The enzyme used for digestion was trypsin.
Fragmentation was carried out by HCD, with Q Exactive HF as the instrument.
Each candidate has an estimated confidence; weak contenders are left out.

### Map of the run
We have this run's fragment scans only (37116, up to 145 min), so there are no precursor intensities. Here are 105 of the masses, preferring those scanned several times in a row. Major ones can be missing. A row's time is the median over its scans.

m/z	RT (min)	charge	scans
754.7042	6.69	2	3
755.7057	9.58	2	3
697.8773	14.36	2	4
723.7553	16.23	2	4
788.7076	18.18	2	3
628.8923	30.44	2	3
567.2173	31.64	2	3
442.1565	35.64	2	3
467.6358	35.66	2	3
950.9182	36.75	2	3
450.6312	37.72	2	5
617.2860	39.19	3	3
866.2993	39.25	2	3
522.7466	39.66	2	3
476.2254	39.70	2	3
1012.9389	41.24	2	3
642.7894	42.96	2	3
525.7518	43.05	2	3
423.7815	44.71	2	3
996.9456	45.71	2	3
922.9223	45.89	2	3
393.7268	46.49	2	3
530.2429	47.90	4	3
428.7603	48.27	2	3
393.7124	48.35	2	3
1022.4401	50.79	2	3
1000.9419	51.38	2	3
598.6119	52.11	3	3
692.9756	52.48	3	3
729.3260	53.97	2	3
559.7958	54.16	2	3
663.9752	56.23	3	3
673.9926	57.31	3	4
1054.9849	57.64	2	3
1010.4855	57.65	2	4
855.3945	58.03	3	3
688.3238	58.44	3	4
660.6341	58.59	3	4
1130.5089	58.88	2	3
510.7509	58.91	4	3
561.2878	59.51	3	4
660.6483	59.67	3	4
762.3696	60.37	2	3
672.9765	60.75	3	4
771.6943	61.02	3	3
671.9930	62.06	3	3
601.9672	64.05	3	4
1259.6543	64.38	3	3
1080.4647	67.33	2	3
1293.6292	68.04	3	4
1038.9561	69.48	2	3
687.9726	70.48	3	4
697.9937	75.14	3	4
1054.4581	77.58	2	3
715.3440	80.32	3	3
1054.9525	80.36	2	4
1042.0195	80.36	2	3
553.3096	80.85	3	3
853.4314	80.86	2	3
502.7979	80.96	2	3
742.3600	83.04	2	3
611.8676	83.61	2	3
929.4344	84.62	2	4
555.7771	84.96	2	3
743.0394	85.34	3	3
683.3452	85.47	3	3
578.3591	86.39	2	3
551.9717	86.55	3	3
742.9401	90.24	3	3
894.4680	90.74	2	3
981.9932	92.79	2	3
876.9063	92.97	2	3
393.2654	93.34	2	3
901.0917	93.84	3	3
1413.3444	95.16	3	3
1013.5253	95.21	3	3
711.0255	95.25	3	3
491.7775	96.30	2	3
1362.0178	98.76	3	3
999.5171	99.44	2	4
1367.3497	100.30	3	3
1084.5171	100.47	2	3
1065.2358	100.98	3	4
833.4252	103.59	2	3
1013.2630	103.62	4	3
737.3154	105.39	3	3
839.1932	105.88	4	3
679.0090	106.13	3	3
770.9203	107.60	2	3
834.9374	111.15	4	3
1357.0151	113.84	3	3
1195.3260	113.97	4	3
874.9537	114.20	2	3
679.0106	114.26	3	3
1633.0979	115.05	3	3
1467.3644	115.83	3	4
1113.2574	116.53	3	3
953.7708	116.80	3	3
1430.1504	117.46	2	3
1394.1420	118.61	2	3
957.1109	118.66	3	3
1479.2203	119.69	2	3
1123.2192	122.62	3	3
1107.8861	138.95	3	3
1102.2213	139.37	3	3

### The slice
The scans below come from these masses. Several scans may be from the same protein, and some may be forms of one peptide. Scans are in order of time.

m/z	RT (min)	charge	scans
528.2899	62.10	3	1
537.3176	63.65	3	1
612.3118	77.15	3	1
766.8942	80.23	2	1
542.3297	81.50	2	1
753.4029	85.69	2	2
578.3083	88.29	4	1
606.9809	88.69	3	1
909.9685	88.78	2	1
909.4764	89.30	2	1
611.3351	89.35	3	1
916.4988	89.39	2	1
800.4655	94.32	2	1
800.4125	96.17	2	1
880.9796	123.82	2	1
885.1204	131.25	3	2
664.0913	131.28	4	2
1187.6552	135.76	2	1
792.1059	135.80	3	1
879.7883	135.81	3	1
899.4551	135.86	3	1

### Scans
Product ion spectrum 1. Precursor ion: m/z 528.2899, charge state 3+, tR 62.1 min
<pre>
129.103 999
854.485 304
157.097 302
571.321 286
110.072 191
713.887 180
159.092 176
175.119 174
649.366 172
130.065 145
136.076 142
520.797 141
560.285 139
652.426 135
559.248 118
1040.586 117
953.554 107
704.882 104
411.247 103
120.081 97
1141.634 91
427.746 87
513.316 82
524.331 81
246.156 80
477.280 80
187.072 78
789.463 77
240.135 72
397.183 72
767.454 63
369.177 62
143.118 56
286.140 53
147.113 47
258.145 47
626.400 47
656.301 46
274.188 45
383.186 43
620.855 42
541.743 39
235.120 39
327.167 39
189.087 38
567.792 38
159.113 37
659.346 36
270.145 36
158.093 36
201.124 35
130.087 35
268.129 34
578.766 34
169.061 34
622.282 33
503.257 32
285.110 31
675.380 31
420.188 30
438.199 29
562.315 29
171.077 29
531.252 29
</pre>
What it could be:
1. GVEGVTSVSDKLHVR: firm, 99%
Marked peaks: [(110.072, "imm. H"), (129.103, "a(2)"), (157.097, "b(2)"), (158.093, "y(1)-17"), (169.061, "int. EG-18"), (171.077, "int. TS-18"), (175.119, "y(1)"), (187.072, "int. EG"), (189.087, "int. TS"), (201.124, "int. VT"), (258.145, "a(3)"), (268.129, "b(3)-18"), (274.188, "y(2)"), (286.140, "b(3)"), (411.247, "y(3)"), (427.746, "y(7)(2+)"), (477.280, "y(8)(2+)"), (520.797, "y(9)(2+)"), (524.331, "y(4)"), (562.315, "y(10)-18(2+)"), (571.321, "y(10)(2+)"), (620.855, "y(11)(2+)"), (649.366, "y(12)(2+)"), (652.426, "y(5)"), (704.882, "b(14)(2+)"), (713.887, "y(13)(2+)"), (767.454, "y(6)"), (854.485, "y(7)"), (953.554, "y(8)"), (1040.586, "y(9)"), (1141.634, "y(10)")]

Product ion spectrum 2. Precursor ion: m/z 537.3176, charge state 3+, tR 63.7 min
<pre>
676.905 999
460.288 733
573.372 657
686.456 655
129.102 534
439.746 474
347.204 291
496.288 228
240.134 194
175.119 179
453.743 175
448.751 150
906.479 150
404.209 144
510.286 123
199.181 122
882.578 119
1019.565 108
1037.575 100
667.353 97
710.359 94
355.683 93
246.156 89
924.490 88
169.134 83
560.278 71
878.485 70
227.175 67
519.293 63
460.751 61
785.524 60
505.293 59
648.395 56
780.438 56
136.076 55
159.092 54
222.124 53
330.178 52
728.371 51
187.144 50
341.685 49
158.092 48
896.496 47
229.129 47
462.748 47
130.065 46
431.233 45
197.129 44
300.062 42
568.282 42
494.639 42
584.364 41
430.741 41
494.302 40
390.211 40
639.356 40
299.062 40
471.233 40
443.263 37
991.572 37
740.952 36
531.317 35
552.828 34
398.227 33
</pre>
What it could be:
1. EQGKREPVLILTAR: firm, 99%
Marked peaks: [(158.092, "y(1)-17"), (169.134, "int. PV-28"), (175.119, "y(1)"), (197.129, "int. PV"), (199.181, "int. LI-28"), (227.175, "int. LI"), (229.129, "y(2)-17"), (246.156, "y(2)"), (330.178, "y(3)-17"), (347.204, "y(3)"), (355.683, "b(6)-18(2+)"), (404.209, "b(7)-18(2+)"), (443.263, "y(4)-17"), (453.743, "b(8)-18(2+)"), (460.288, "y(4)"), (462.748, "b(8)(2+)"), (494.302, "y(13)(3+)"), (494.639, "y(13)(3+) M+1"), (510.286, "b(9)-18(2+)"), (519.293, "b(9)(2+)"), (531.317, "prec-18(3+)"), (573.372, "y(5)"), (584.364, "y(10)(2+)"), (686.456, "y(6)"), (710.359, "b(6)-18"), (728.371, "b(6)"), (740.952, "y(13)(2+)"), (785.524, "y(7)"), (882.578, "y(8)"), (896.496, "a(8)"), (906.479, "b(8)-18"), (924.490, "b(8)"), (1019.565, "b(9)-18"), (1037.575, "b(9)")]

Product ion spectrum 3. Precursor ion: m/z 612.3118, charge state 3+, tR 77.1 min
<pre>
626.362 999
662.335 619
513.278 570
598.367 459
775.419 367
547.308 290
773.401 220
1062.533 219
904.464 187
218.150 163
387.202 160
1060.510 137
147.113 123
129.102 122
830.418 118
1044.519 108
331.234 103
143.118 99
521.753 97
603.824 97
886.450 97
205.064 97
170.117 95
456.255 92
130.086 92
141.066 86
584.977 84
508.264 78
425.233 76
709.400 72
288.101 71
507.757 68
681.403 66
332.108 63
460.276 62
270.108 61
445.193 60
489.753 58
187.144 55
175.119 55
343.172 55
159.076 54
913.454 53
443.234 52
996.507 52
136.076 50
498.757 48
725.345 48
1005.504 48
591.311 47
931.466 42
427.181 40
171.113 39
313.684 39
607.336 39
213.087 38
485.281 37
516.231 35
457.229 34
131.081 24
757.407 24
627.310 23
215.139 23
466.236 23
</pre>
What it could be:
1. RGELGIM[Oxidation]GTELN[Deamidated]SELAK: firm, 99%
Marked peaks: [(129.102, "y(1)-18"), (130.086, "y(1)-17"), (131.081, "int. GT-28"), (141.066, "int. GT-18"), (143.118, "int. LG-28"), (147.113, "y(1)"), (159.076, "int. GT"), (171.113, "int. LG"), (205.064, "int. M[Oxidation]G"), (218.150, "y(2)"), (313.684, "b(6)(2+)"), (331.234, "y(3)"), (332.108, "int. N[Deamidated]SE"), (343.172, "b(3)"), (387.202, "b(7)(2+)"), (445.193, "int. ELN[Deamidated]S"), (456.255, "b(4)"), (457.229, "b(9)-18(2+)"), (460.276, "y(4)"), (466.236, "b(9)(2+)"), (485.281, "a(5)"), (513.278, "b(5)"), (521.753, "b(10)-18(2+)"), (547.308, "y(5)"), (598.367, "a(6)"), (626.362, "b(6)"), (662.335, "y(6)"), (709.400, "b(7)-64"), (757.407, "y(7)-18"), (773.401, "b(7)"), (775.419, "y(7)"), (830.418, "b(8)"), (886.450, "y(8)-18"), (904.464, "y(8)"), (913.454, "b(9)-18"), (931.466, "b(9)"), (996.507, "b(10)-64"), (1005.504, "y(9)"), (1044.519, "y(10)-18"), (1060.510, "b(10)"), (1062.533, "y(10)")]

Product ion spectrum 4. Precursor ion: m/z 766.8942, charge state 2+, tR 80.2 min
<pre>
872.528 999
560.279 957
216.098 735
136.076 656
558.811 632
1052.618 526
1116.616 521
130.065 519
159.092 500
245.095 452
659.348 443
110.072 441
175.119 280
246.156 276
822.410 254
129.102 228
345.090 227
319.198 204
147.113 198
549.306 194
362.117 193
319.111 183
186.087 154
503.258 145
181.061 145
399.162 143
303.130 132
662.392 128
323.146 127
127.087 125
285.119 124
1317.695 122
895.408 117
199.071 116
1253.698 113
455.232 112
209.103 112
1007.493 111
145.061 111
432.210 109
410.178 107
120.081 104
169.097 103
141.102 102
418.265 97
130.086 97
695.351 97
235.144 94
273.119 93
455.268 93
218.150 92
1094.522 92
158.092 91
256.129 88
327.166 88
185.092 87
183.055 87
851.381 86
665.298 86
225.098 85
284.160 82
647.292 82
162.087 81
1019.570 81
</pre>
What it could be:
1. SQSNPM[Oxidation]PIIMVTAK: firm, 99%
Marked peaks: [(129.102, "y(1)-18"), (130.086, "y(1)-17"), (147.113, "y(1)"), (199.071, "b(2)-17"), (216.098, "b(2)"), (218.150, "y(2)"), (285.119, "b(3)-18"), (303.130, "b(3)"), (319.198, "y(3)"), (399.162, "b(4)-18"), (418.265, "y(4)"), (455.232, "int. PM[Oxidation]PI"), (455.268, "int. PIIM"), (549.306, "y(5)"), (558.811, "y(10)(2+)"), (659.348, "y(12)(2+)"), (662.392, "y(6)"), (872.528, "y(8)"), (1019.570, "y(9)"), (1052.618, "y(10)-64"), (1116.616, "y(10)"), (1253.698, "y(12)-64"), (1317.695, "y(12)")]

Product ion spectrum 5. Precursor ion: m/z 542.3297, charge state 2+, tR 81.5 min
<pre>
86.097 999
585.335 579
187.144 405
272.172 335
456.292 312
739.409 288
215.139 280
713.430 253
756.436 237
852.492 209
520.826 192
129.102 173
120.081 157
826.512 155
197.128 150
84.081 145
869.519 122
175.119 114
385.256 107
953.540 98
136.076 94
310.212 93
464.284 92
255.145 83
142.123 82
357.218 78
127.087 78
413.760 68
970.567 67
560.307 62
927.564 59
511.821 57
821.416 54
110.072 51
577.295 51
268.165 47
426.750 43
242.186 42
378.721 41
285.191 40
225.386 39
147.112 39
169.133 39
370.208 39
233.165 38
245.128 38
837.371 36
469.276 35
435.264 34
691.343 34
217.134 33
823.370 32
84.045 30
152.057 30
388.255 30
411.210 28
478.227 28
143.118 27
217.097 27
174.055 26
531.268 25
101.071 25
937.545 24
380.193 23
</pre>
What it could be:
1. ITIK[Carbamyl]EAIPR: good, 90%
Marked peaks: [(84.045, "imm. E-18"), (86.097, "imm. L/I"), (175.119, "y(1)"), (187.144, "a(2)"), (197.128, "b(2)-18"), (215.139, "b(2)"), (255.145, "y(2)-17"), (272.172, "y(2)"), (285.191, "int. IK[Carbamyl]"), (310.212, "b(3)-18"), (370.208, "y(6)-17(2+)"), (378.721, "y(6)(2+)"), (385.256, "y(3)"), (426.750, "y(7)-17(2+)"), (435.264, "y(7)(2+)"), (456.292, "y(4)"), (585.335, "y(5)"), (739.409, "y(6)-17"), (756.436, "y(6)"), (852.492, "y(7)-17"), (869.519, "y(7)"), (953.540, "y(8)-17"), (970.567, "y(8)")]

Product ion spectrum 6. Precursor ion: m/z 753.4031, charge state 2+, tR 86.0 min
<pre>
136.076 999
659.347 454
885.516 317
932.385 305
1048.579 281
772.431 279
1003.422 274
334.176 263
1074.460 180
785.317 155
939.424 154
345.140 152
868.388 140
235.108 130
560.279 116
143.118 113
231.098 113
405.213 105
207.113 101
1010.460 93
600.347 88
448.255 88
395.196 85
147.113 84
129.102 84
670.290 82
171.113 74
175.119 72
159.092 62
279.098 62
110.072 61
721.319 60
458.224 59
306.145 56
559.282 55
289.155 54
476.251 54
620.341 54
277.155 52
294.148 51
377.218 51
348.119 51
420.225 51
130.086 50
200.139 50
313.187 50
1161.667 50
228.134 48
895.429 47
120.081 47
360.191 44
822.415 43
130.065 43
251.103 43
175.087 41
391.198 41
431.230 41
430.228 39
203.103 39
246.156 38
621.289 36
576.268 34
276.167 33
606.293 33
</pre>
What it could be: unidentified

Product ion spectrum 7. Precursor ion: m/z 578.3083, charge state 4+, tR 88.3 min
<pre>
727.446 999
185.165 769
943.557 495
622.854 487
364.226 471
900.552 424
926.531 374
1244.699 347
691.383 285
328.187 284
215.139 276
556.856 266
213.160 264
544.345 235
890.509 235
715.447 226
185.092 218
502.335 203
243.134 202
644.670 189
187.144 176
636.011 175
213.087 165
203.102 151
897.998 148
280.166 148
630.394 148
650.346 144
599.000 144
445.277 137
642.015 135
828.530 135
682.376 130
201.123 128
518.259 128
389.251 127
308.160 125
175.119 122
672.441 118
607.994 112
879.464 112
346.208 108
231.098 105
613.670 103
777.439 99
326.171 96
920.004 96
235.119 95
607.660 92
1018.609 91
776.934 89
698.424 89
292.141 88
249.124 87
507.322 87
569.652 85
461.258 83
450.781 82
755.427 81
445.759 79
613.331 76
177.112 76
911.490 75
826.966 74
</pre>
What it could be: unidentified

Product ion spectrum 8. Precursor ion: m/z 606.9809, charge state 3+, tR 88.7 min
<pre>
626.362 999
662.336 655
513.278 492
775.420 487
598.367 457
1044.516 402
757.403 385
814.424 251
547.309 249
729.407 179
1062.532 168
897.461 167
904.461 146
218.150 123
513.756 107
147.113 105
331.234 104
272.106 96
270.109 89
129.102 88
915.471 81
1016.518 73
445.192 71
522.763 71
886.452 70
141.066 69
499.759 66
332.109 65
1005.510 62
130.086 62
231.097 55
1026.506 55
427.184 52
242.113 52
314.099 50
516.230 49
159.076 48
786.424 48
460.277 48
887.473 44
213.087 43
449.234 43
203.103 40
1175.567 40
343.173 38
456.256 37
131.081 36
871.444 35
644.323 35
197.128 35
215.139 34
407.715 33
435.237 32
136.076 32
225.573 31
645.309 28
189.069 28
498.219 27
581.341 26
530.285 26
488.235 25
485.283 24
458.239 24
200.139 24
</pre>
Compared with scan 3, this peptide measures about 15.99 Da lighter. Shared peaks include scan 3's y(3), y(4), y(5), y(6), y(7), y(8), y(9) and y(10). Shifted by that mass, divided by the ion's charge: that scan's b(7) to 757.403, b(8) to 814.424, b(9) to 915.471, b(9)(2+) to 458.239, b(10) to 1044.516.
What it could be:
1. RGELGIMGTELN[Deamidated]SELAK: firm, 99%
Marked peaks: [(129.102, "y(1)-18"), (130.086, "y(1)-17"), (131.081, "int. GT-28"), (141.066, "int. GT-18"), (147.113, "y(1)"), (159.076, "int. GT"), (189.069, "int. MG"), (200.139, "y(2)-18"), (203.103, "int. TE-28"), (213.087, "int. TE-18"), (218.150, "y(2)"), (231.097, "int. TE"), (314.099, "int. N[Deamidated]SE-18"), (331.234, "y(3)"), (332.109, "int. N[Deamidated]SE"), (343.173, "b(3)"), (407.715, "b(8)(2+)"), (445.192, "int. ELN[Deamidated]S"), (449.234, "b(9)-18(2+)"), (456.256, "b(4)"), (458.239, "b(9)(2+)"), (460.277, "y(4)"), (485.283, "a(5)"), (513.278, "b(5)"), (513.756, "b(10)-18(2+)"), (522.763, "b(10)(2+)"), (530.285, "y(5)-17"), (547.309, "y(5)"), (598.367, "a(6)"), (626.362, "b(6)"), (644.323, "y(6)-18"), (645.309, "y(6)-17"), (662.336, "y(6)"), (729.407, "a(7)"), (757.403, "b(7)"), (775.420, "y(7)"), (786.424, "a(8)"), (814.424, "b(8)"), (886.452, "y(8)-18"), (887.473, "a(9)"), (897.461, "b(9)-18"), (904.461, "y(8)"), (915.471, "b(9)"), (1005.510, "y(9)"), (1016.518, "a(10)"), (1026.506, "b(10)-18"), (1044.516, "b(10)"), (1062.532, "y(10)"), (1175.567, "y(11)-18")]

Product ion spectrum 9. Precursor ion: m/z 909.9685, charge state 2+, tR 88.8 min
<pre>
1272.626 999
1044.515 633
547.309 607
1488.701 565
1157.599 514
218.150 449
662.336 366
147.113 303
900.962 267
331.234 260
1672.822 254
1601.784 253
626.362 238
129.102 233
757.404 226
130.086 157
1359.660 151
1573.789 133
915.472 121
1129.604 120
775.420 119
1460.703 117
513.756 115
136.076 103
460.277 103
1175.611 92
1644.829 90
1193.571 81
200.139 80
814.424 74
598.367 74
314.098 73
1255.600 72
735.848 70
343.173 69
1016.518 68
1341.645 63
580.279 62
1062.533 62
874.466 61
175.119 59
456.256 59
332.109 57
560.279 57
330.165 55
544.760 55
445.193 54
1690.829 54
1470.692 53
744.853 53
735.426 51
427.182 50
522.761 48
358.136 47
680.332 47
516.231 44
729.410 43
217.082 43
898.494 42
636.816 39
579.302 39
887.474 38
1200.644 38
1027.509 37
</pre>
The same neutral mass as scan 8, at another charge and at about the same time. Shared peaks include that scan's y(1), y(2), y(3), y(4), y(5), y(6), y(7) and y(10).
What it could be:
1. RGELGIMGTELN[Deamidated]SELAK: firm, 99%
Marked peaks: [(129.102, "y(1)-18"), (130.086, "y(1)-17"), (147.113, "y(1)"), (200.139, "y(2)-18"), (217.082, "int. SE"), (218.150, "y(2)"), (314.098, "int. N[Deamidated]SE-18"), (330.165, "int. SEL"), (331.234, "y(3)"), (332.109, "int. N[Deamidated]SE"), (343.173, "b(3)"), (445.193, "int. ELN[Deamidated]S"), (456.256, "b(4)"), (460.277, "y(4)"), (513.756, "b(10)-18(2+)"), (522.761, "b(10)(2+)"), (547.309, "y(5)"), (579.302, "b(11)(2+)"), (598.367, "a(6)"), (626.362, "b(6)"), (636.816, "b(12)(2+)"), (662.336, "y(6)"), (680.332, "b(13)(2+)"), (729.410, "a(7)"), (735.848, "b(14)-18(2+)"), (744.853, "b(14)(2+)"), (757.404, "b(7)"), (775.420, "y(7)"), (814.424, "b(8)"), (887.474, "a(9)"), (900.962, "prec-18(2+)"), (915.472, "b(9)"), (1016.518, "a(10)"), (1044.515, "b(10)"), (1062.533, "y(10)"), (1129.604, "a(11)"), (1157.599, "b(11)"), (1193.571, "y(11)"), (1255.600, "b(12)-17"), (1272.626, "b(12)"), (1341.645, "b(13)-18"), (1359.660, "b(13)"), (1460.703, "a(14)"), (1470.692, "b(14)-18"), (1488.701, "b(14)"), (1573.789, "a(15)"), (1601.784, "b(15)"), (1644.829, "y(16)-18"), (1672.822, "b(16)")]

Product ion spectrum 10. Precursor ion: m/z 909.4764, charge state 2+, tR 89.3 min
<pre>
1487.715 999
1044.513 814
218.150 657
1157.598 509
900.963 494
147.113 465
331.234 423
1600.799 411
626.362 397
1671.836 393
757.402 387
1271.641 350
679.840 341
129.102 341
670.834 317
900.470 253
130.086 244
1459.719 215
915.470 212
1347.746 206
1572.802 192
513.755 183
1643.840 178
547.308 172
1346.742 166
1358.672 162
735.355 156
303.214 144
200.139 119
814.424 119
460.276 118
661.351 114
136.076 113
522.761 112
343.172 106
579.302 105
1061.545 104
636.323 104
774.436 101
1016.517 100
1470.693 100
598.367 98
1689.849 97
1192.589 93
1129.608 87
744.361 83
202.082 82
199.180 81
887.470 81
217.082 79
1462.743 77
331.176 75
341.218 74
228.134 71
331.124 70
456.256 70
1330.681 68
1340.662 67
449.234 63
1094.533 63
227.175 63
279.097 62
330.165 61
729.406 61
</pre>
Against scan 8, this peptide measures about 0.98 Da lighter. Shared peaks include scan 8's b(9), b(10), b(10)(2+), y(1), y(2), y(3), y(4) and y(5). Moved by the same mass: that scan's y(6) to 661.351, y(7) to 774.436, y(10) to 1061.545.
What it could be:
1. RGELGIMGTELNSELAK: firm, 99%
Marked peaks: [(129.102, "y(1)-18"), (130.086, "y(1)-17"), (147.113, "y(1)"), (200.139, "y(2)-18"), (202.082, "int. NS"), (217.082, "int. SE"), (218.150, "y(2)"), (228.134, "int. LN"), (330.165, "int. SEL"), (331.124, "int. NSE"), (331.234, "y(3)"), (343.172, "b(3)"), (449.234, "b(9)-18(2+)"), (456.256, "b(4)"), (460.276, "y(4)"), (513.755, "b(10)-18(2+)"), (522.761, "b(10)(2+)"), (547.308, "y(5)"), (579.302, "b(11)(2+)"), (598.367, "a(6)"), (626.362, "b(6)"), (636.323, "b(12)(2+)"), (661.351, "y(6)"), (670.834, "b(13)-18(2+)"), (679.840, "b(13)(2+)"), (729.406, "a(7)"), (735.355, "b(14)-18(2+)"), (744.361, "b(14)(2+)"), (757.402, "b(7)"), (774.436, "y(7)"), (814.424, "b(8)"), (887.470, "a(9)"), (900.470, "prec-18(2+)"), (900.963, "prec-17(2+)"), (915.470, "b(9)"), (1016.517, "a(10)"), (1044.513, "b(10)"), (1061.545, "y(10)"), (1129.608, "a(11)"), (1157.598, "b(11)"), (1192.589, "y(11)"), (1271.641, "b(12)"), (1330.681, "a(13)"), (1340.662, "b(13)-18"), (1358.672, "b(13)"), (1459.719, "a(14)"), (1470.693, "b(14)-17"), (1487.715, "b(14)"), (1572.802, "a(15)"), (1600.799, "b(15)"), (1643.840, "y(16)-18"), (1671.836, "b(16)")]

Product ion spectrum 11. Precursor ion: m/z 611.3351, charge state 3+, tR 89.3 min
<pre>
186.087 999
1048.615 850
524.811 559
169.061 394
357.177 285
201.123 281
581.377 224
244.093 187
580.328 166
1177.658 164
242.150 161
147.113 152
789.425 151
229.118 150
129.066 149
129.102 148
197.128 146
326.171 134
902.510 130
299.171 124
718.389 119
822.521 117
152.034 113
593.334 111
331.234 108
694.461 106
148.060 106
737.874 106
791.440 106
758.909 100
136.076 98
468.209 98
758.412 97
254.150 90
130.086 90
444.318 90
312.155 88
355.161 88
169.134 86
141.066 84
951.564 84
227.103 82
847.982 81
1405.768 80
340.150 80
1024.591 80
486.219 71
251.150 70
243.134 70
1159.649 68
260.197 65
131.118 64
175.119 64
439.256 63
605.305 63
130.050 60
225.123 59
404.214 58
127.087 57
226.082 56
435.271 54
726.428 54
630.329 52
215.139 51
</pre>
What it could be:
1. GQIQDIEPEQIHLAIK: firm, 99%
Marked peaks: [(129.102, "y(1)-18"), (130.086, "y(1)-17"), (147.113, "y(1)"), (169.061, "b(2)-17"), (186.087, "b(2)"), (201.123, "int. DI-28"), (215.139, "int. IE-28"), (225.123, "int. IE-18"), (227.103, "int. EP"), (229.118, "int. DI"), (242.150, "int. QI"), (243.134, "int. IE"), (244.093, "int. QD"), (251.150, "int. IH"), (260.197, "y(2)"), (299.171, "b(3)"), (331.234, "y(3)"), (355.161, "int. PEQ"), (357.177, "int. IQD"), (435.271, "int. IHLA"), (444.318, "y(4)"), (486.219, "int. QDIE"), (524.811, "y(9)(2+)"), (580.328, "y(10)-18(2+)"), (581.377, "y(5)"), (605.305, "int. PEQIH"), (694.461, "y(6)"), (718.389, "int. PEQIHL"), (758.412, "y(13)-18(2+)"), (758.909, "y(13)-17(2+)"), (822.521, "y(7)"), (951.564, "y(8)"), (1048.615, "y(9)"), (1159.649, "y(10)-18"), (1177.658, "y(10)"), (1405.768, "y(12)")]

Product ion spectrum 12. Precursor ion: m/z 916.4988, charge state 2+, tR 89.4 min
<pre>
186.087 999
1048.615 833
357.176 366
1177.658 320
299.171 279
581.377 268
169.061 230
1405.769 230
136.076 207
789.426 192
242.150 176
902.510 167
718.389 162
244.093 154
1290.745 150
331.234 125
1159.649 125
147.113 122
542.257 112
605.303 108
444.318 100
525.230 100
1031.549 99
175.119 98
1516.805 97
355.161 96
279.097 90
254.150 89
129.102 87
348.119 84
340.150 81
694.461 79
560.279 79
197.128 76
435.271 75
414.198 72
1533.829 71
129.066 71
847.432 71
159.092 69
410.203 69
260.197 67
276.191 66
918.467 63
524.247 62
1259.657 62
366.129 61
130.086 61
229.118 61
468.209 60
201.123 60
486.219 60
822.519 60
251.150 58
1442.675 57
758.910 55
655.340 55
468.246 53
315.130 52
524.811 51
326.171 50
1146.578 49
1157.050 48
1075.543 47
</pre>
The same neutral mass as scan 11, at another charge and at about the same time. Shared peaks include that scan's y(4), y(5), y(6), y(7), y(9), y(9)(2+), y(10) and y(12).
What it could be:
1. GQIQDIEPEQIHLAIK: firm, 99%
Marked peaks: [(129.102, "y(1)-18"), (130.086, "y(1)-17"), (147.113, "y(1)"), (169.061, "b(2)-17"), (186.087, "b(2)"), (201.123, "int. DI-28"), (229.118, "int. DI"), (242.150, "int. QI"), (244.093, "int. QD"), (251.150, "int. IH"), (260.197, "y(2)"), (299.171, "b(3)"), (331.234, "y(3)"), (355.161, "int. PEQ"), (357.176, "int. IQD"), (410.203, "b(4)-17"), (435.271, "int. IHLA"), (444.318, "y(4)"), (468.246, "int. PEQI"), (486.219, "int. QDIE"), (524.247, "b(5)-18"), (524.811, "y(9)(2+)"), (525.230, "b(5)-17"), (542.257, "b(5)"), (581.377, "y(5)"), (605.303, "int. PEQIH"), (655.340, "b(6)"), (694.461, "y(6)"), (718.389, "int. PEQIHL"), (758.910, "y(13)-17(2+)"), (822.519, "y(7)"), (1048.615, "y(9)"), (1159.649, "y(10)-18"), (1177.658, "y(10)"), (1290.745, "y(11)"), (1405.769, "y(12)"), (1516.805, "y(13)-17"), (1533.829, "y(13)")]

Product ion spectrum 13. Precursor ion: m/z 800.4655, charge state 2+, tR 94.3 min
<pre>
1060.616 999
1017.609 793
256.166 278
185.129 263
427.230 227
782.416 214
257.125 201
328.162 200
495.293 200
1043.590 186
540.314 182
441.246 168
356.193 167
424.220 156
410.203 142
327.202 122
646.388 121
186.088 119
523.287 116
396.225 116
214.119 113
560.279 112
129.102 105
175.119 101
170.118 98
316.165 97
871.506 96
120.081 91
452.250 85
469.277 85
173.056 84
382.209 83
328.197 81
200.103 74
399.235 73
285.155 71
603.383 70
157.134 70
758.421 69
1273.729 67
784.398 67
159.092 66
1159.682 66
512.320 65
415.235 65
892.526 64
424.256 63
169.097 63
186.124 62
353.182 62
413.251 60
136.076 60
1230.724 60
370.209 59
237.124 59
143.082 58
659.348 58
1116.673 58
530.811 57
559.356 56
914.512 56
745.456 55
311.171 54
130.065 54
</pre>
What it could be:
1. IAAANVPAFVSGK[Carbamyl]ALK: good, 85%
2. none of these: speculative, 15%
Marked peaks: [(120.081, "imm. F"), (129.102, "y(1)-18"), (157.134, "a(2)"), (185.129, "b(2)"), (214.119, "int. AAA"), (256.166, "b(3)"), (257.125, "int. AAN"), (285.155, "int. ANV"), (311.171, "int. NVP"), (316.165, "int. PAF"), (327.202, "b(4)"), (328.162, "int. AAAN"), (356.193, "int. AANV"), (382.209, "int. ANVP"), (413.251, "a(5)"), (415.235, "int. VPAF"), (424.220, "b(5)-17"), (441.246, "b(5)"), (512.320, "a(6)"), (523.287, "b(6)-17"), (530.811, "y(10)(2+)"), (540.314, "b(6)"), (559.356, "y(5)"), (646.388, "y(6)"), (745.456, "y(7)"), (892.526, "y(8)"), (1043.590, "y(10)-17"), (1060.616, "y(10)"), (1159.682, "y(11)"), (1273.729, "y(12)")]

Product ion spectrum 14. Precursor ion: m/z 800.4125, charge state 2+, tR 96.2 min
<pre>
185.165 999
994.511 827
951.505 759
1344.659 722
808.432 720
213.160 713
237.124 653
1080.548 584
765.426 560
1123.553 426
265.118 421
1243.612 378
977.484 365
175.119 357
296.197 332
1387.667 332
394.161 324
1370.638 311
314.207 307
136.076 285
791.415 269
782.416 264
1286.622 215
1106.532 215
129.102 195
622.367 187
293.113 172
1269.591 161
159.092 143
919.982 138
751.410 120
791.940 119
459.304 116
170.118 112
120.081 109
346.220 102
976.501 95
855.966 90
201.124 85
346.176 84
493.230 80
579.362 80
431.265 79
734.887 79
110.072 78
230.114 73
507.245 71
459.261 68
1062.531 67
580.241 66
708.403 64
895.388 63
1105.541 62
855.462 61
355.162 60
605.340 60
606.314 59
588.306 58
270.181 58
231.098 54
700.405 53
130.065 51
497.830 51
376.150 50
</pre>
What it could be:
1. IVTYEWGEYLK[Carbamyl]R: good, 90%
Marked peaks: [(136.076, "imm. Y"), (159.092, "imm. W"), (175.119, "y(1)"), (185.165, "a(2)"), (201.124, "int. VT"), (213.160, "b(2)"), (237.124, "int. TY-28"), (265.118, "int. TY"), (293.113, "int. YE"), (296.197, "b(3)-18"), (314.207, "b(3)"), (346.220, "y(2)"), (376.150, "int. TYE-18"), (394.161, "int. TYE"), (459.261, "b(4)-18"), (459.304, "y(3)"), (493.230, "int. VTYE"), (580.241, "int. TYEW"), (588.306, "b(5)-18"), (605.340, "y(4)-17"), (606.314, "b(5)"), (622.367, "y(4)"), (751.410, "y(5)"), (791.415, "prec-18(2+)"), (808.432, "y(6)"), (976.501, "y(7)-18"), (977.484, "y(7)-17"), (994.511, "y(7)"), (1105.541, "y(8)-18"), (1106.532, "y(8)-17"), (1123.553, "y(8)"), (1269.591, "y(9)-17"), (1286.622, "y(9)"), (1370.638, "y(10)-17"), (1387.667, "y(10)")]

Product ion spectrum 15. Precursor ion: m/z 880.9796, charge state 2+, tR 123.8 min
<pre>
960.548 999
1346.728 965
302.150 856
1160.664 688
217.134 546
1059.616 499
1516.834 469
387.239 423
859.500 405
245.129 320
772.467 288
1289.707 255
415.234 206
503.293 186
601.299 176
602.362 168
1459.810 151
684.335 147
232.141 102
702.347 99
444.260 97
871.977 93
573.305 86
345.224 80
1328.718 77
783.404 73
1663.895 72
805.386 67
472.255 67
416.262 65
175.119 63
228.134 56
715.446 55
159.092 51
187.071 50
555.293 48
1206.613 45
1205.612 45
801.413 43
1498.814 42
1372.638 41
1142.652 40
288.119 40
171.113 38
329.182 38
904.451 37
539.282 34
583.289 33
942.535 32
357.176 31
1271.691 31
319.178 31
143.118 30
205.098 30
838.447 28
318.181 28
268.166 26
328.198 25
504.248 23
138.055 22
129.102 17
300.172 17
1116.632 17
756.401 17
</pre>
What it could be:
1. PFGLGETVTSGIVSALGR: firm, 99%
Marked peaks: [(143.118, "int. GL-28"), (171.113, "int. GL"), (175.119, "y(1)"), (187.071, "int. GE"), (205.098, "int. FG"), (217.134, "a(2)"), (228.134, "int. GLG"), (232.141, "y(2)"), (245.129, "b(2)"), (288.119, "int. GET"), (302.150, "b(3)"), (318.181, "int. FGL"), (328.198, "y(3)-17"), (329.182, "int. SALG"), (345.224, "y(3)"), (357.176, "int. GLGE"), (387.239, "a(4)"), (415.234, "b(4)"), (416.262, "y(4)"), (444.260, "a(5)"), (472.255, "b(5)"), (503.293, "y(5)"), (573.305, "a(6)"), (583.289, "b(6)-18"), (601.299, "b(6)"), (602.362, "y(6)"), (684.335, "b(7)-18"), (702.347, "b(7)"), (715.446, "y(7)"), (772.467, "y(8)"), (783.404, "b(8)-18"), (801.413, "b(8)"), (859.500, "y(9)"), (871.977, "prec-18(2+)"), (942.535, "y(10)-18"), (960.548, "y(10)"), (1059.616, "y(11)"), (1142.652, "y(12)-18"), (1160.664, "y(12)"), (1271.691, "y(13)-18"), (1289.707, "y(13)"), (1328.718, "y(14)-18"), (1346.728, "y(14)"), (1459.810, "y(15)"), (1498.814, "y(16)-18"), (1516.834, "y(16)"), (1663.895, "y(17)")]

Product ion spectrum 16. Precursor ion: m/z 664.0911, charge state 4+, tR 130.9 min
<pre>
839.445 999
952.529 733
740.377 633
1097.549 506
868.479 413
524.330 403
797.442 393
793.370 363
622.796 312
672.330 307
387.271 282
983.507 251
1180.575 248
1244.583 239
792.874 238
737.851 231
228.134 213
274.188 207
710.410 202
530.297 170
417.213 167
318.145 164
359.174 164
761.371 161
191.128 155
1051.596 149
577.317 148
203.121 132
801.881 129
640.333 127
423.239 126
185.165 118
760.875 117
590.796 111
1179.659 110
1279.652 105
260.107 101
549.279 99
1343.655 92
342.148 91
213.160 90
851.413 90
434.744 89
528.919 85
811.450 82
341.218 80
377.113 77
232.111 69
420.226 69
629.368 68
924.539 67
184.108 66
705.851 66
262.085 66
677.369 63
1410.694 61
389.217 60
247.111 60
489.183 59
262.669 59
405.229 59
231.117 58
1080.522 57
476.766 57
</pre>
What it could be:
1. KFFPGYVLVQMVM[Oxidation]NDASWHLVR: firm, 99%
Marked peaks: [(185.165, "int. VL-28"), (203.121, "int. MV-28"), (213.160, "int. VL"), (228.134, "int. VQ"), (231.117, "int. MV"), (232.111, "int. QM-28"), (247.111, "int. VM[Oxidation]"), (260.107, "int. QM"), (262.085, "int. M[Oxidation]N"), (262.669, "y(4)(2+)"), (274.188, "y(2)"), (318.145, "int. PGY"), (341.218, "int. LVQ"), (359.174, "int. VQM"), (377.113, "int. M[Oxidation]ND"), (387.271, "y(3)"), (405.229, "b(3)-18"), (417.213, "int. PGYV"), (420.226, "b(7)(2+)"), (423.239, "b(3)"), (434.744, "y(7)(2+)"), (476.766, "b(8)(2+)"), (524.330, "y(4)"), (530.297, "int. PGYVL"), (549.279, "y(9)(2+)"), (577.317, "b(5)"), (590.796, "y(10)-64(2+)"), (622.796, "y(10)(2+)"), (629.368, "int. PGYVLV"), (640.333, "y(11)-64(2+)"), (672.330, "y(11)(2+)"), (705.851, "y(12)-64(2+)"), (710.410, "y(5)"), (737.851, "y(12)(2+)"), (740.377, "b(6)"), (792.874, "y(13)-18(2+)"), (793.370, "y(13)-17(2+)"), (797.442, "y(6)"), (801.881, "y(13)(2+)"), (811.450, "a(7)"), (839.445, "b(7)"), (851.413, "y(14)(2+)"), (868.479, "y(7)"), (924.539, "a(8)"), (952.529, "b(8)"), (983.507, "y(8)"), (1051.596, "b(9)"), (1080.522, "y(9)-17"), (1097.549, "y(9)"), (1179.659, "b(10)"), (1244.583, "y(10)"), (1279.652, "y(11)-64"), (1343.655, "y(11)"), (1410.694, "y(12)-64")]

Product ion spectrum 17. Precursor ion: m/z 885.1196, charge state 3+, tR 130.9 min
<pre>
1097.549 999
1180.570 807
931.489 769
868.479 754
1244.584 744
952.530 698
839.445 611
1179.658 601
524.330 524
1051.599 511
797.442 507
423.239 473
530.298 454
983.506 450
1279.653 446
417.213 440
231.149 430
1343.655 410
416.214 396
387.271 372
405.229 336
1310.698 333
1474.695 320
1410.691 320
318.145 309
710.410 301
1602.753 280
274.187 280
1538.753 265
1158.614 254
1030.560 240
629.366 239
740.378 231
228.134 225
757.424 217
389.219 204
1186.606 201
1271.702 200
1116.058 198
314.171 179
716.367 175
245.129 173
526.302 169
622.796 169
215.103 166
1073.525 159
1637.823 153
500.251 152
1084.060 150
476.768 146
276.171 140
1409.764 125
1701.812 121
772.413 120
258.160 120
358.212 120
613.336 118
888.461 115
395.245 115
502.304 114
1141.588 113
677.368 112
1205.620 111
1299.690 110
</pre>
The same neutral mass as scan 16, at another charge and at about the same time. The peaks in common include scan 16's y(5), y(6), y(7), y(8), y(9), y(10), y(10)(2+) and y(11).
What it could be:
1. KFFPGYVLVQMVM[Oxidation]NDASWHLVR: firm, 99%
Marked peaks: [(228.134, "int. VQ"), (245.129, "int. FP"), (258.160, "b(2)-18"), (274.187, "y(2)"), (276.171, "b(2)"), (318.145, "int. PGY"), (387.271, "y(3)"), (395.245, "a(3)"), (405.229, "b(3)-18"), (417.213, "int. PGYV"), (423.239, "b(3)"), (476.768, "b(8)(2+)"), (524.330, "y(4)"), (526.302, "b(9)(2+)"), (530.298, "int. PGYVL"), (622.796, "y(10)(2+)"), (629.366, "int. PGYVLV"), (710.410, "y(5)"), (740.378, "b(6)"), (797.442, "y(6)"), (839.445, "b(7)"), (868.479, "y(7)"), (952.530, "b(8)"), (983.506, "y(8)"), (1051.599, "b(9)"), (1084.060, "y(19)-64(2+)"), (1097.549, "y(9)"), (1116.058, "y(19)(2+)"), (1179.658, "b(10)"), (1244.584, "y(10)"), (1279.653, "y(11)-64"), (1310.698, "b(11)"), (1343.655, "y(11)"), (1409.764, "b(12)"), (1410.691, "y(12)-64"), (1474.695, "y(12)"), (1538.753, "y(13)-64"), (1602.753, "y(13)"), (1637.823, "y(14)-64"), (1701.812, "y(14)")]

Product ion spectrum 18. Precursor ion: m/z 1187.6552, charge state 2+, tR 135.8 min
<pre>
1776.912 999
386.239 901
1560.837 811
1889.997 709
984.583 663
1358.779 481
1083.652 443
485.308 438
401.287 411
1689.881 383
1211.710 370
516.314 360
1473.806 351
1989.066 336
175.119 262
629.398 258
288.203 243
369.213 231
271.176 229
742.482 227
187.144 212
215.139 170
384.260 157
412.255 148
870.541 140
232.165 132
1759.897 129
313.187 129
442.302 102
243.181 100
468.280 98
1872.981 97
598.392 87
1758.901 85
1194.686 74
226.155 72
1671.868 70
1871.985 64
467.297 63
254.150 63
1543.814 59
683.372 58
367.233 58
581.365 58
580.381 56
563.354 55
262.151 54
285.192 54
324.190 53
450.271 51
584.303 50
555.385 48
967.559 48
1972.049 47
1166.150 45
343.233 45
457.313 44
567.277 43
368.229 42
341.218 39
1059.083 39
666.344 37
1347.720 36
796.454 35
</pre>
What it could be:
1. TIK[Carbamyl]VLSESDFQVNQLLDILR: good, 90%
Marked peaks: [(175.119, "y(1)"), (187.144, "a(2)"), (215.139, "b(2)"), (271.176, "y(2)-17"), (285.192, "int. IK[Carbamyl]"), (288.203, "y(2)"), (368.229, "b(3)-18"), (369.213, "b(3)-17"), (384.260, "y(3)-17"), (386.239, "b(3)"), (401.287, "y(3)"), (457.313, "a(4)"), (467.297, "b(4)-18"), (468.280, "b(4)-17"), (485.308, "b(4)"), (516.314, "y(4)"), (580.381, "b(5)-18"), (581.365, "b(5)-17"), (598.392, "b(5)"), (629.398, "y(5)"), (742.482, "y(6)"), (796.454, "b(7)-18"), (870.541, "y(7)"), (967.559, "y(8)-17"), (984.583, "y(8)"), (1083.652, "y(9)"), (1194.686, "y(10)-17"), (1211.710, "y(10)"), (1358.779, "y(11)"), (1473.806, "y(12)"), (1543.814, "y(13)-17"), (1560.837, "y(13)"), (1671.868, "y(14)-18"), (1689.881, "y(14)"), (1758.901, "y(15)-18"), (1759.897, "y(15)-17"), (1776.912, "y(15)"), (1871.985, "y(16)-18"), (1872.981, "y(16)-17"), (1889.997, "y(16)"), (1972.049, "y(17)-17"), (1989.066, "y(17)")]

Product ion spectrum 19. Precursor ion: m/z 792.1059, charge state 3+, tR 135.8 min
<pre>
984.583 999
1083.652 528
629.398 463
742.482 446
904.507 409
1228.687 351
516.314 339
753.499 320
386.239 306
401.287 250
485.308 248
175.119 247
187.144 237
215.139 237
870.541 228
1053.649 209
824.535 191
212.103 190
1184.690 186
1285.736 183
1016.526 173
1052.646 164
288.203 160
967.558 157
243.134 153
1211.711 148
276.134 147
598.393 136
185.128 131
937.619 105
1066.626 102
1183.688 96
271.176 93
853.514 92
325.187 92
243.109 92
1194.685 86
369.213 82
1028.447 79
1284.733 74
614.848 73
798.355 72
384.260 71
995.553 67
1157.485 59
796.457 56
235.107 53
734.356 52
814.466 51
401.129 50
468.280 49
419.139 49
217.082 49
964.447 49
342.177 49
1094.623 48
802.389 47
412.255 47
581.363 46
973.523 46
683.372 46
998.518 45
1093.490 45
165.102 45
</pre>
The same neutral mass as scan 18, in a different charge state and at about the same time. Recurring here: scan 18's y(3), y(4), y(5), y(6), y(7), y(8), y(9) and y(10).
What it could be:
1. TIK[Carbamyl]VLSESDFQVNQLLDILR: good, 90%
Marked peaks: [(175.119, "y(1)"), (187.144, "a(2)"), (215.139, "b(2)"), (217.082, "int. SE"), (243.109, "int. NQ"), (271.176, "y(2)-17"), (276.134, "int. FQ"), (288.203, "y(2)"), (342.177, "int. QVN"), (369.213, "b(3)-17"), (384.260, "y(3)-17"), (386.239, "b(3)"), (401.287, "y(3)"), (419.139, "int. SESD"), (468.280, "b(4)-17"), (485.308, "b(4)"), (516.314, "y(4)"), (581.363, "b(5)-17"), (598.393, "b(5)"), (629.398, "y(5)"), (742.482, "y(6)"), (796.457, "b(7)-18"), (814.466, "b(7)"), (853.514, "y(7)-17"), (870.541, "y(7)"), (967.558, "y(8)-17"), (984.583, "y(8)"), (998.518, "b(9)-18"), (1016.526, "b(9)"), (1066.626, "y(9)-17"), (1083.652, "y(9)"), (1194.685, "y(10)-17"), (1211.711, "y(10)")]

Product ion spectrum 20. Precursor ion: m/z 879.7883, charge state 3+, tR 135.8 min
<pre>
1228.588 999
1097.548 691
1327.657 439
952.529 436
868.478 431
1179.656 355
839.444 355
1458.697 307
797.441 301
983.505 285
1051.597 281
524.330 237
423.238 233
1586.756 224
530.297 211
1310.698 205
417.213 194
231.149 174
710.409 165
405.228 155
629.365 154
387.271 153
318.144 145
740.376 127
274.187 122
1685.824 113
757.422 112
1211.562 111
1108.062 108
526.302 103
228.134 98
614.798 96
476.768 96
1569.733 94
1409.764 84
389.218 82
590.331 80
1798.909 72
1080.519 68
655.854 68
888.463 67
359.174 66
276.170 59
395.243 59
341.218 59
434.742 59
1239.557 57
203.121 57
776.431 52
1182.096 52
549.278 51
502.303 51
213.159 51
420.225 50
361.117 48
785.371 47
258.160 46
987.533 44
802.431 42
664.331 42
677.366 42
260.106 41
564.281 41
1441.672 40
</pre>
Compared with scan 16, the neutral mass is about 15.99 Da lighter. The peaks in common include that scan's y(4), y(5), y(6), y(7), y(7)(2+), y(8), y(9) and y(9)(2+). Moved by the same mass, divided by the ion's charge: that scan's y(10) to 1228.588, y(10)(2+) to 614.798, y(11) to 1327.657, y(11)(2+) to 664.331.
What it could be:
1. KFFPGYVLVQMVMNDASWHLVR: firm, 99%
Marked peaks: [(213.159, "int. VL"), (228.134, "int. VQ"), (258.160, "b(2)-18"), (260.106, "int. QM"), (274.187, "y(2)"), (276.170, "b(2)"), (318.144, "int. PGY"), (341.218, "int. LVQ"), (359.174, "int. VQM"), (361.117, "int. MND"), (387.271, "y(3)"), (395.243, "a(3)"), (405.228, "b(3)-18"), (417.213, "int. PGYV"), (420.225, "b(7)(2+)"), (423.238, "b(3)"), (434.742, "y(7)(2+)"), (476.768, "b(8)(2+)"), (524.330, "y(4)"), (526.302, "b(9)(2+)"), (530.297, "int. PGYVL"), (549.278, "y(9)(2+)"), (590.331, "b(10)(2+)"), (614.798, "y(10)(2+)"), (629.365, "int. PGYVLV"), (655.854, "b(11)(2+)"), (664.331, "y(11)(2+)"), (710.409, "y(5)"), (740.376, "b(6)"), (785.371, "y(13)-17(2+)"), (797.441, "y(6)"), (839.444, "b(7)"), (868.478, "y(7)"), (952.529, "b(8)"), (983.505, "y(8)"), (1051.597, "b(9)"), (1080.519, "y(9)-17"), (1097.548, "y(9)"), (1108.062, "y(19)(2+)"), (1179.656, "b(10)"), (1211.562, "y(10)-17"), (1228.588, "y(10)"), (1310.698, "b(11)"), (1327.657, "y(11)"), (1409.764, "b(12)"), (1441.672, "y(12)-17"), (1458.697, "y(12)"), (1569.733, "y(13)-17"), (1586.756, "y(13)"), (1685.824, "y(14)"), (1798.909, "y(15)")]

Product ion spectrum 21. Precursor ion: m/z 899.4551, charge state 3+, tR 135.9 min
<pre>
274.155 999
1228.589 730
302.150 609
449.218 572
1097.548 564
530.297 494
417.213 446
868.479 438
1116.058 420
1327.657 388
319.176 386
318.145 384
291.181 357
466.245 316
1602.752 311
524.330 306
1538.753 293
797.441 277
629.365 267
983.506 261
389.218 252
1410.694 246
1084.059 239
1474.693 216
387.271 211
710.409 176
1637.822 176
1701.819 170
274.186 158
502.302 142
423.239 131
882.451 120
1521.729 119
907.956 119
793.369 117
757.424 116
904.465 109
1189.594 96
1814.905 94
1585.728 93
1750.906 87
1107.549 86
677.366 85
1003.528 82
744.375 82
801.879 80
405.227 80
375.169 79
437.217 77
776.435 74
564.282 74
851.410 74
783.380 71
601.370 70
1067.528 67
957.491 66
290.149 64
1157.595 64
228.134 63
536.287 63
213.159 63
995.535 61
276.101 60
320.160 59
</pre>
Against scan 17, this peptide measures about 43.01 Da heavier. The peaks in common include scan 17's y(6), y(7), y(8), y(9), y(12), y(13), y(14) and y(19)(2+). Shifted by that mass: that scan's b(2) to 319.176, b(3) to 466.245, b(6) to 783.380, b(7) to 882.451, b(8) to 995.535.
What it could be:
1. K[Carbamyl]FFPGYVLVQM[Oxidation]VMNDASWHLVR: good, 85%
2. none of these: speculative, 15%
Marked peaks: [(213.159, "int. VL"), (228.134, "int. VQ"), (274.186, "y(2)"), (276.101, "int. QM[Oxidation]"), (291.181, "a(2)"), (302.150, "b(2)-17"), (318.145, "int. PGY"), (319.176, "b(2)"), (320.160, "int. GYV"), (375.169, "int. VQM[Oxidation]"), (387.271, "y(3)"), (417.213, "int. PGYV"), (449.218, "b(3)-17"), (466.245, "b(3)"), (524.330, "y(4)"), (530.297, "int. PGYVL"), (629.365, "int. PGYVLV"), (710.409, "y(5)"), (744.375, "y(19)(3+)"), (783.380, "b(6)"), (793.369, "y(13)-17(2+)"), (797.441, "y(6)"), (801.879, "y(13)(2+)"), (851.410, "y(14)(2+)"), (868.479, "y(7)"), (882.451, "b(7)"), (907.956, "y(15)(2+)"), (957.491, "y(16)(2+)"), (983.506, "y(8)"), (995.535, "b(8)"), (1067.528, "y(18)(2+)"), (1084.059, "y(19)-64(2+)"), (1097.548, "y(9)"), (1107.549, "y(19)-17(2+)"), (1116.058, "y(19)(2+)"), (1157.595, "y(20)-64(2+)"), (1189.594, "y(20)(2+)"), (1228.589, "y(10)"), (1327.657, "y(11)"), (1410.694, "y(12)-64"), (1474.693, "y(12)"), (1538.753, "y(13)-64"), (1585.728, "y(13)-17"), (1602.752, "y(13)"), (1637.822, "y(14)-64"), (1701.819, "y(14)"), (1750.906, "y(15)-64"), (1814.905, "y(15)")]

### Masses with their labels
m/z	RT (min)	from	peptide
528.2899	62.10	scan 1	GVEGVTSVSDKLHVR
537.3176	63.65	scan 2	EQGKREPVLILTAR
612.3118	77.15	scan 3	RGELGIM[Oxidation]GTELN[Deamidated]SELAK
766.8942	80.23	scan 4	SQSNPM[Oxidation]PIIMVTAK
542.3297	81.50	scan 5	ITIK[Carbamyl]EAIPR
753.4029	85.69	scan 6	unknown
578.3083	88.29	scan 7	unknown
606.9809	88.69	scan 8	RGELGIMGTELN[Deamidated]SELAK
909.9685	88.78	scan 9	RGELGIMGTELN[Deamidated]SELAK
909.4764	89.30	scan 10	RGELGIMGTELNSELAK
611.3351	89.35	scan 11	GQIQDIEPEQIHLAIK
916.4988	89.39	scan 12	GQIQDIEPEQIHLAIK
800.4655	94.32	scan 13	IAAANVPAFVSGK[Carbamyl]ALK
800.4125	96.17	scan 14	IVTYEWGEYLK[Carbamyl]R
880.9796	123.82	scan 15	PFGLGETVTSGIVSALGR
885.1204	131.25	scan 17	KFFPGYVLVQMVM[Oxidation]NDASWHLVR
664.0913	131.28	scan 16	KFFPGYVLVQMVM[Oxidation]NDASWHLVR
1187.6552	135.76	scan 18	TIK[Carbamyl]VLSESDFQVNQLLDILR
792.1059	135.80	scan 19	TIK[Carbamyl]VLSESDFQVNQLLDILR
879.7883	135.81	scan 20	KFFPGYVLVQMVMNDASWHLVR
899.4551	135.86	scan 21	K[Carbamyl]FFPGYVLVQM[Oxidation]VMNDASWHLVR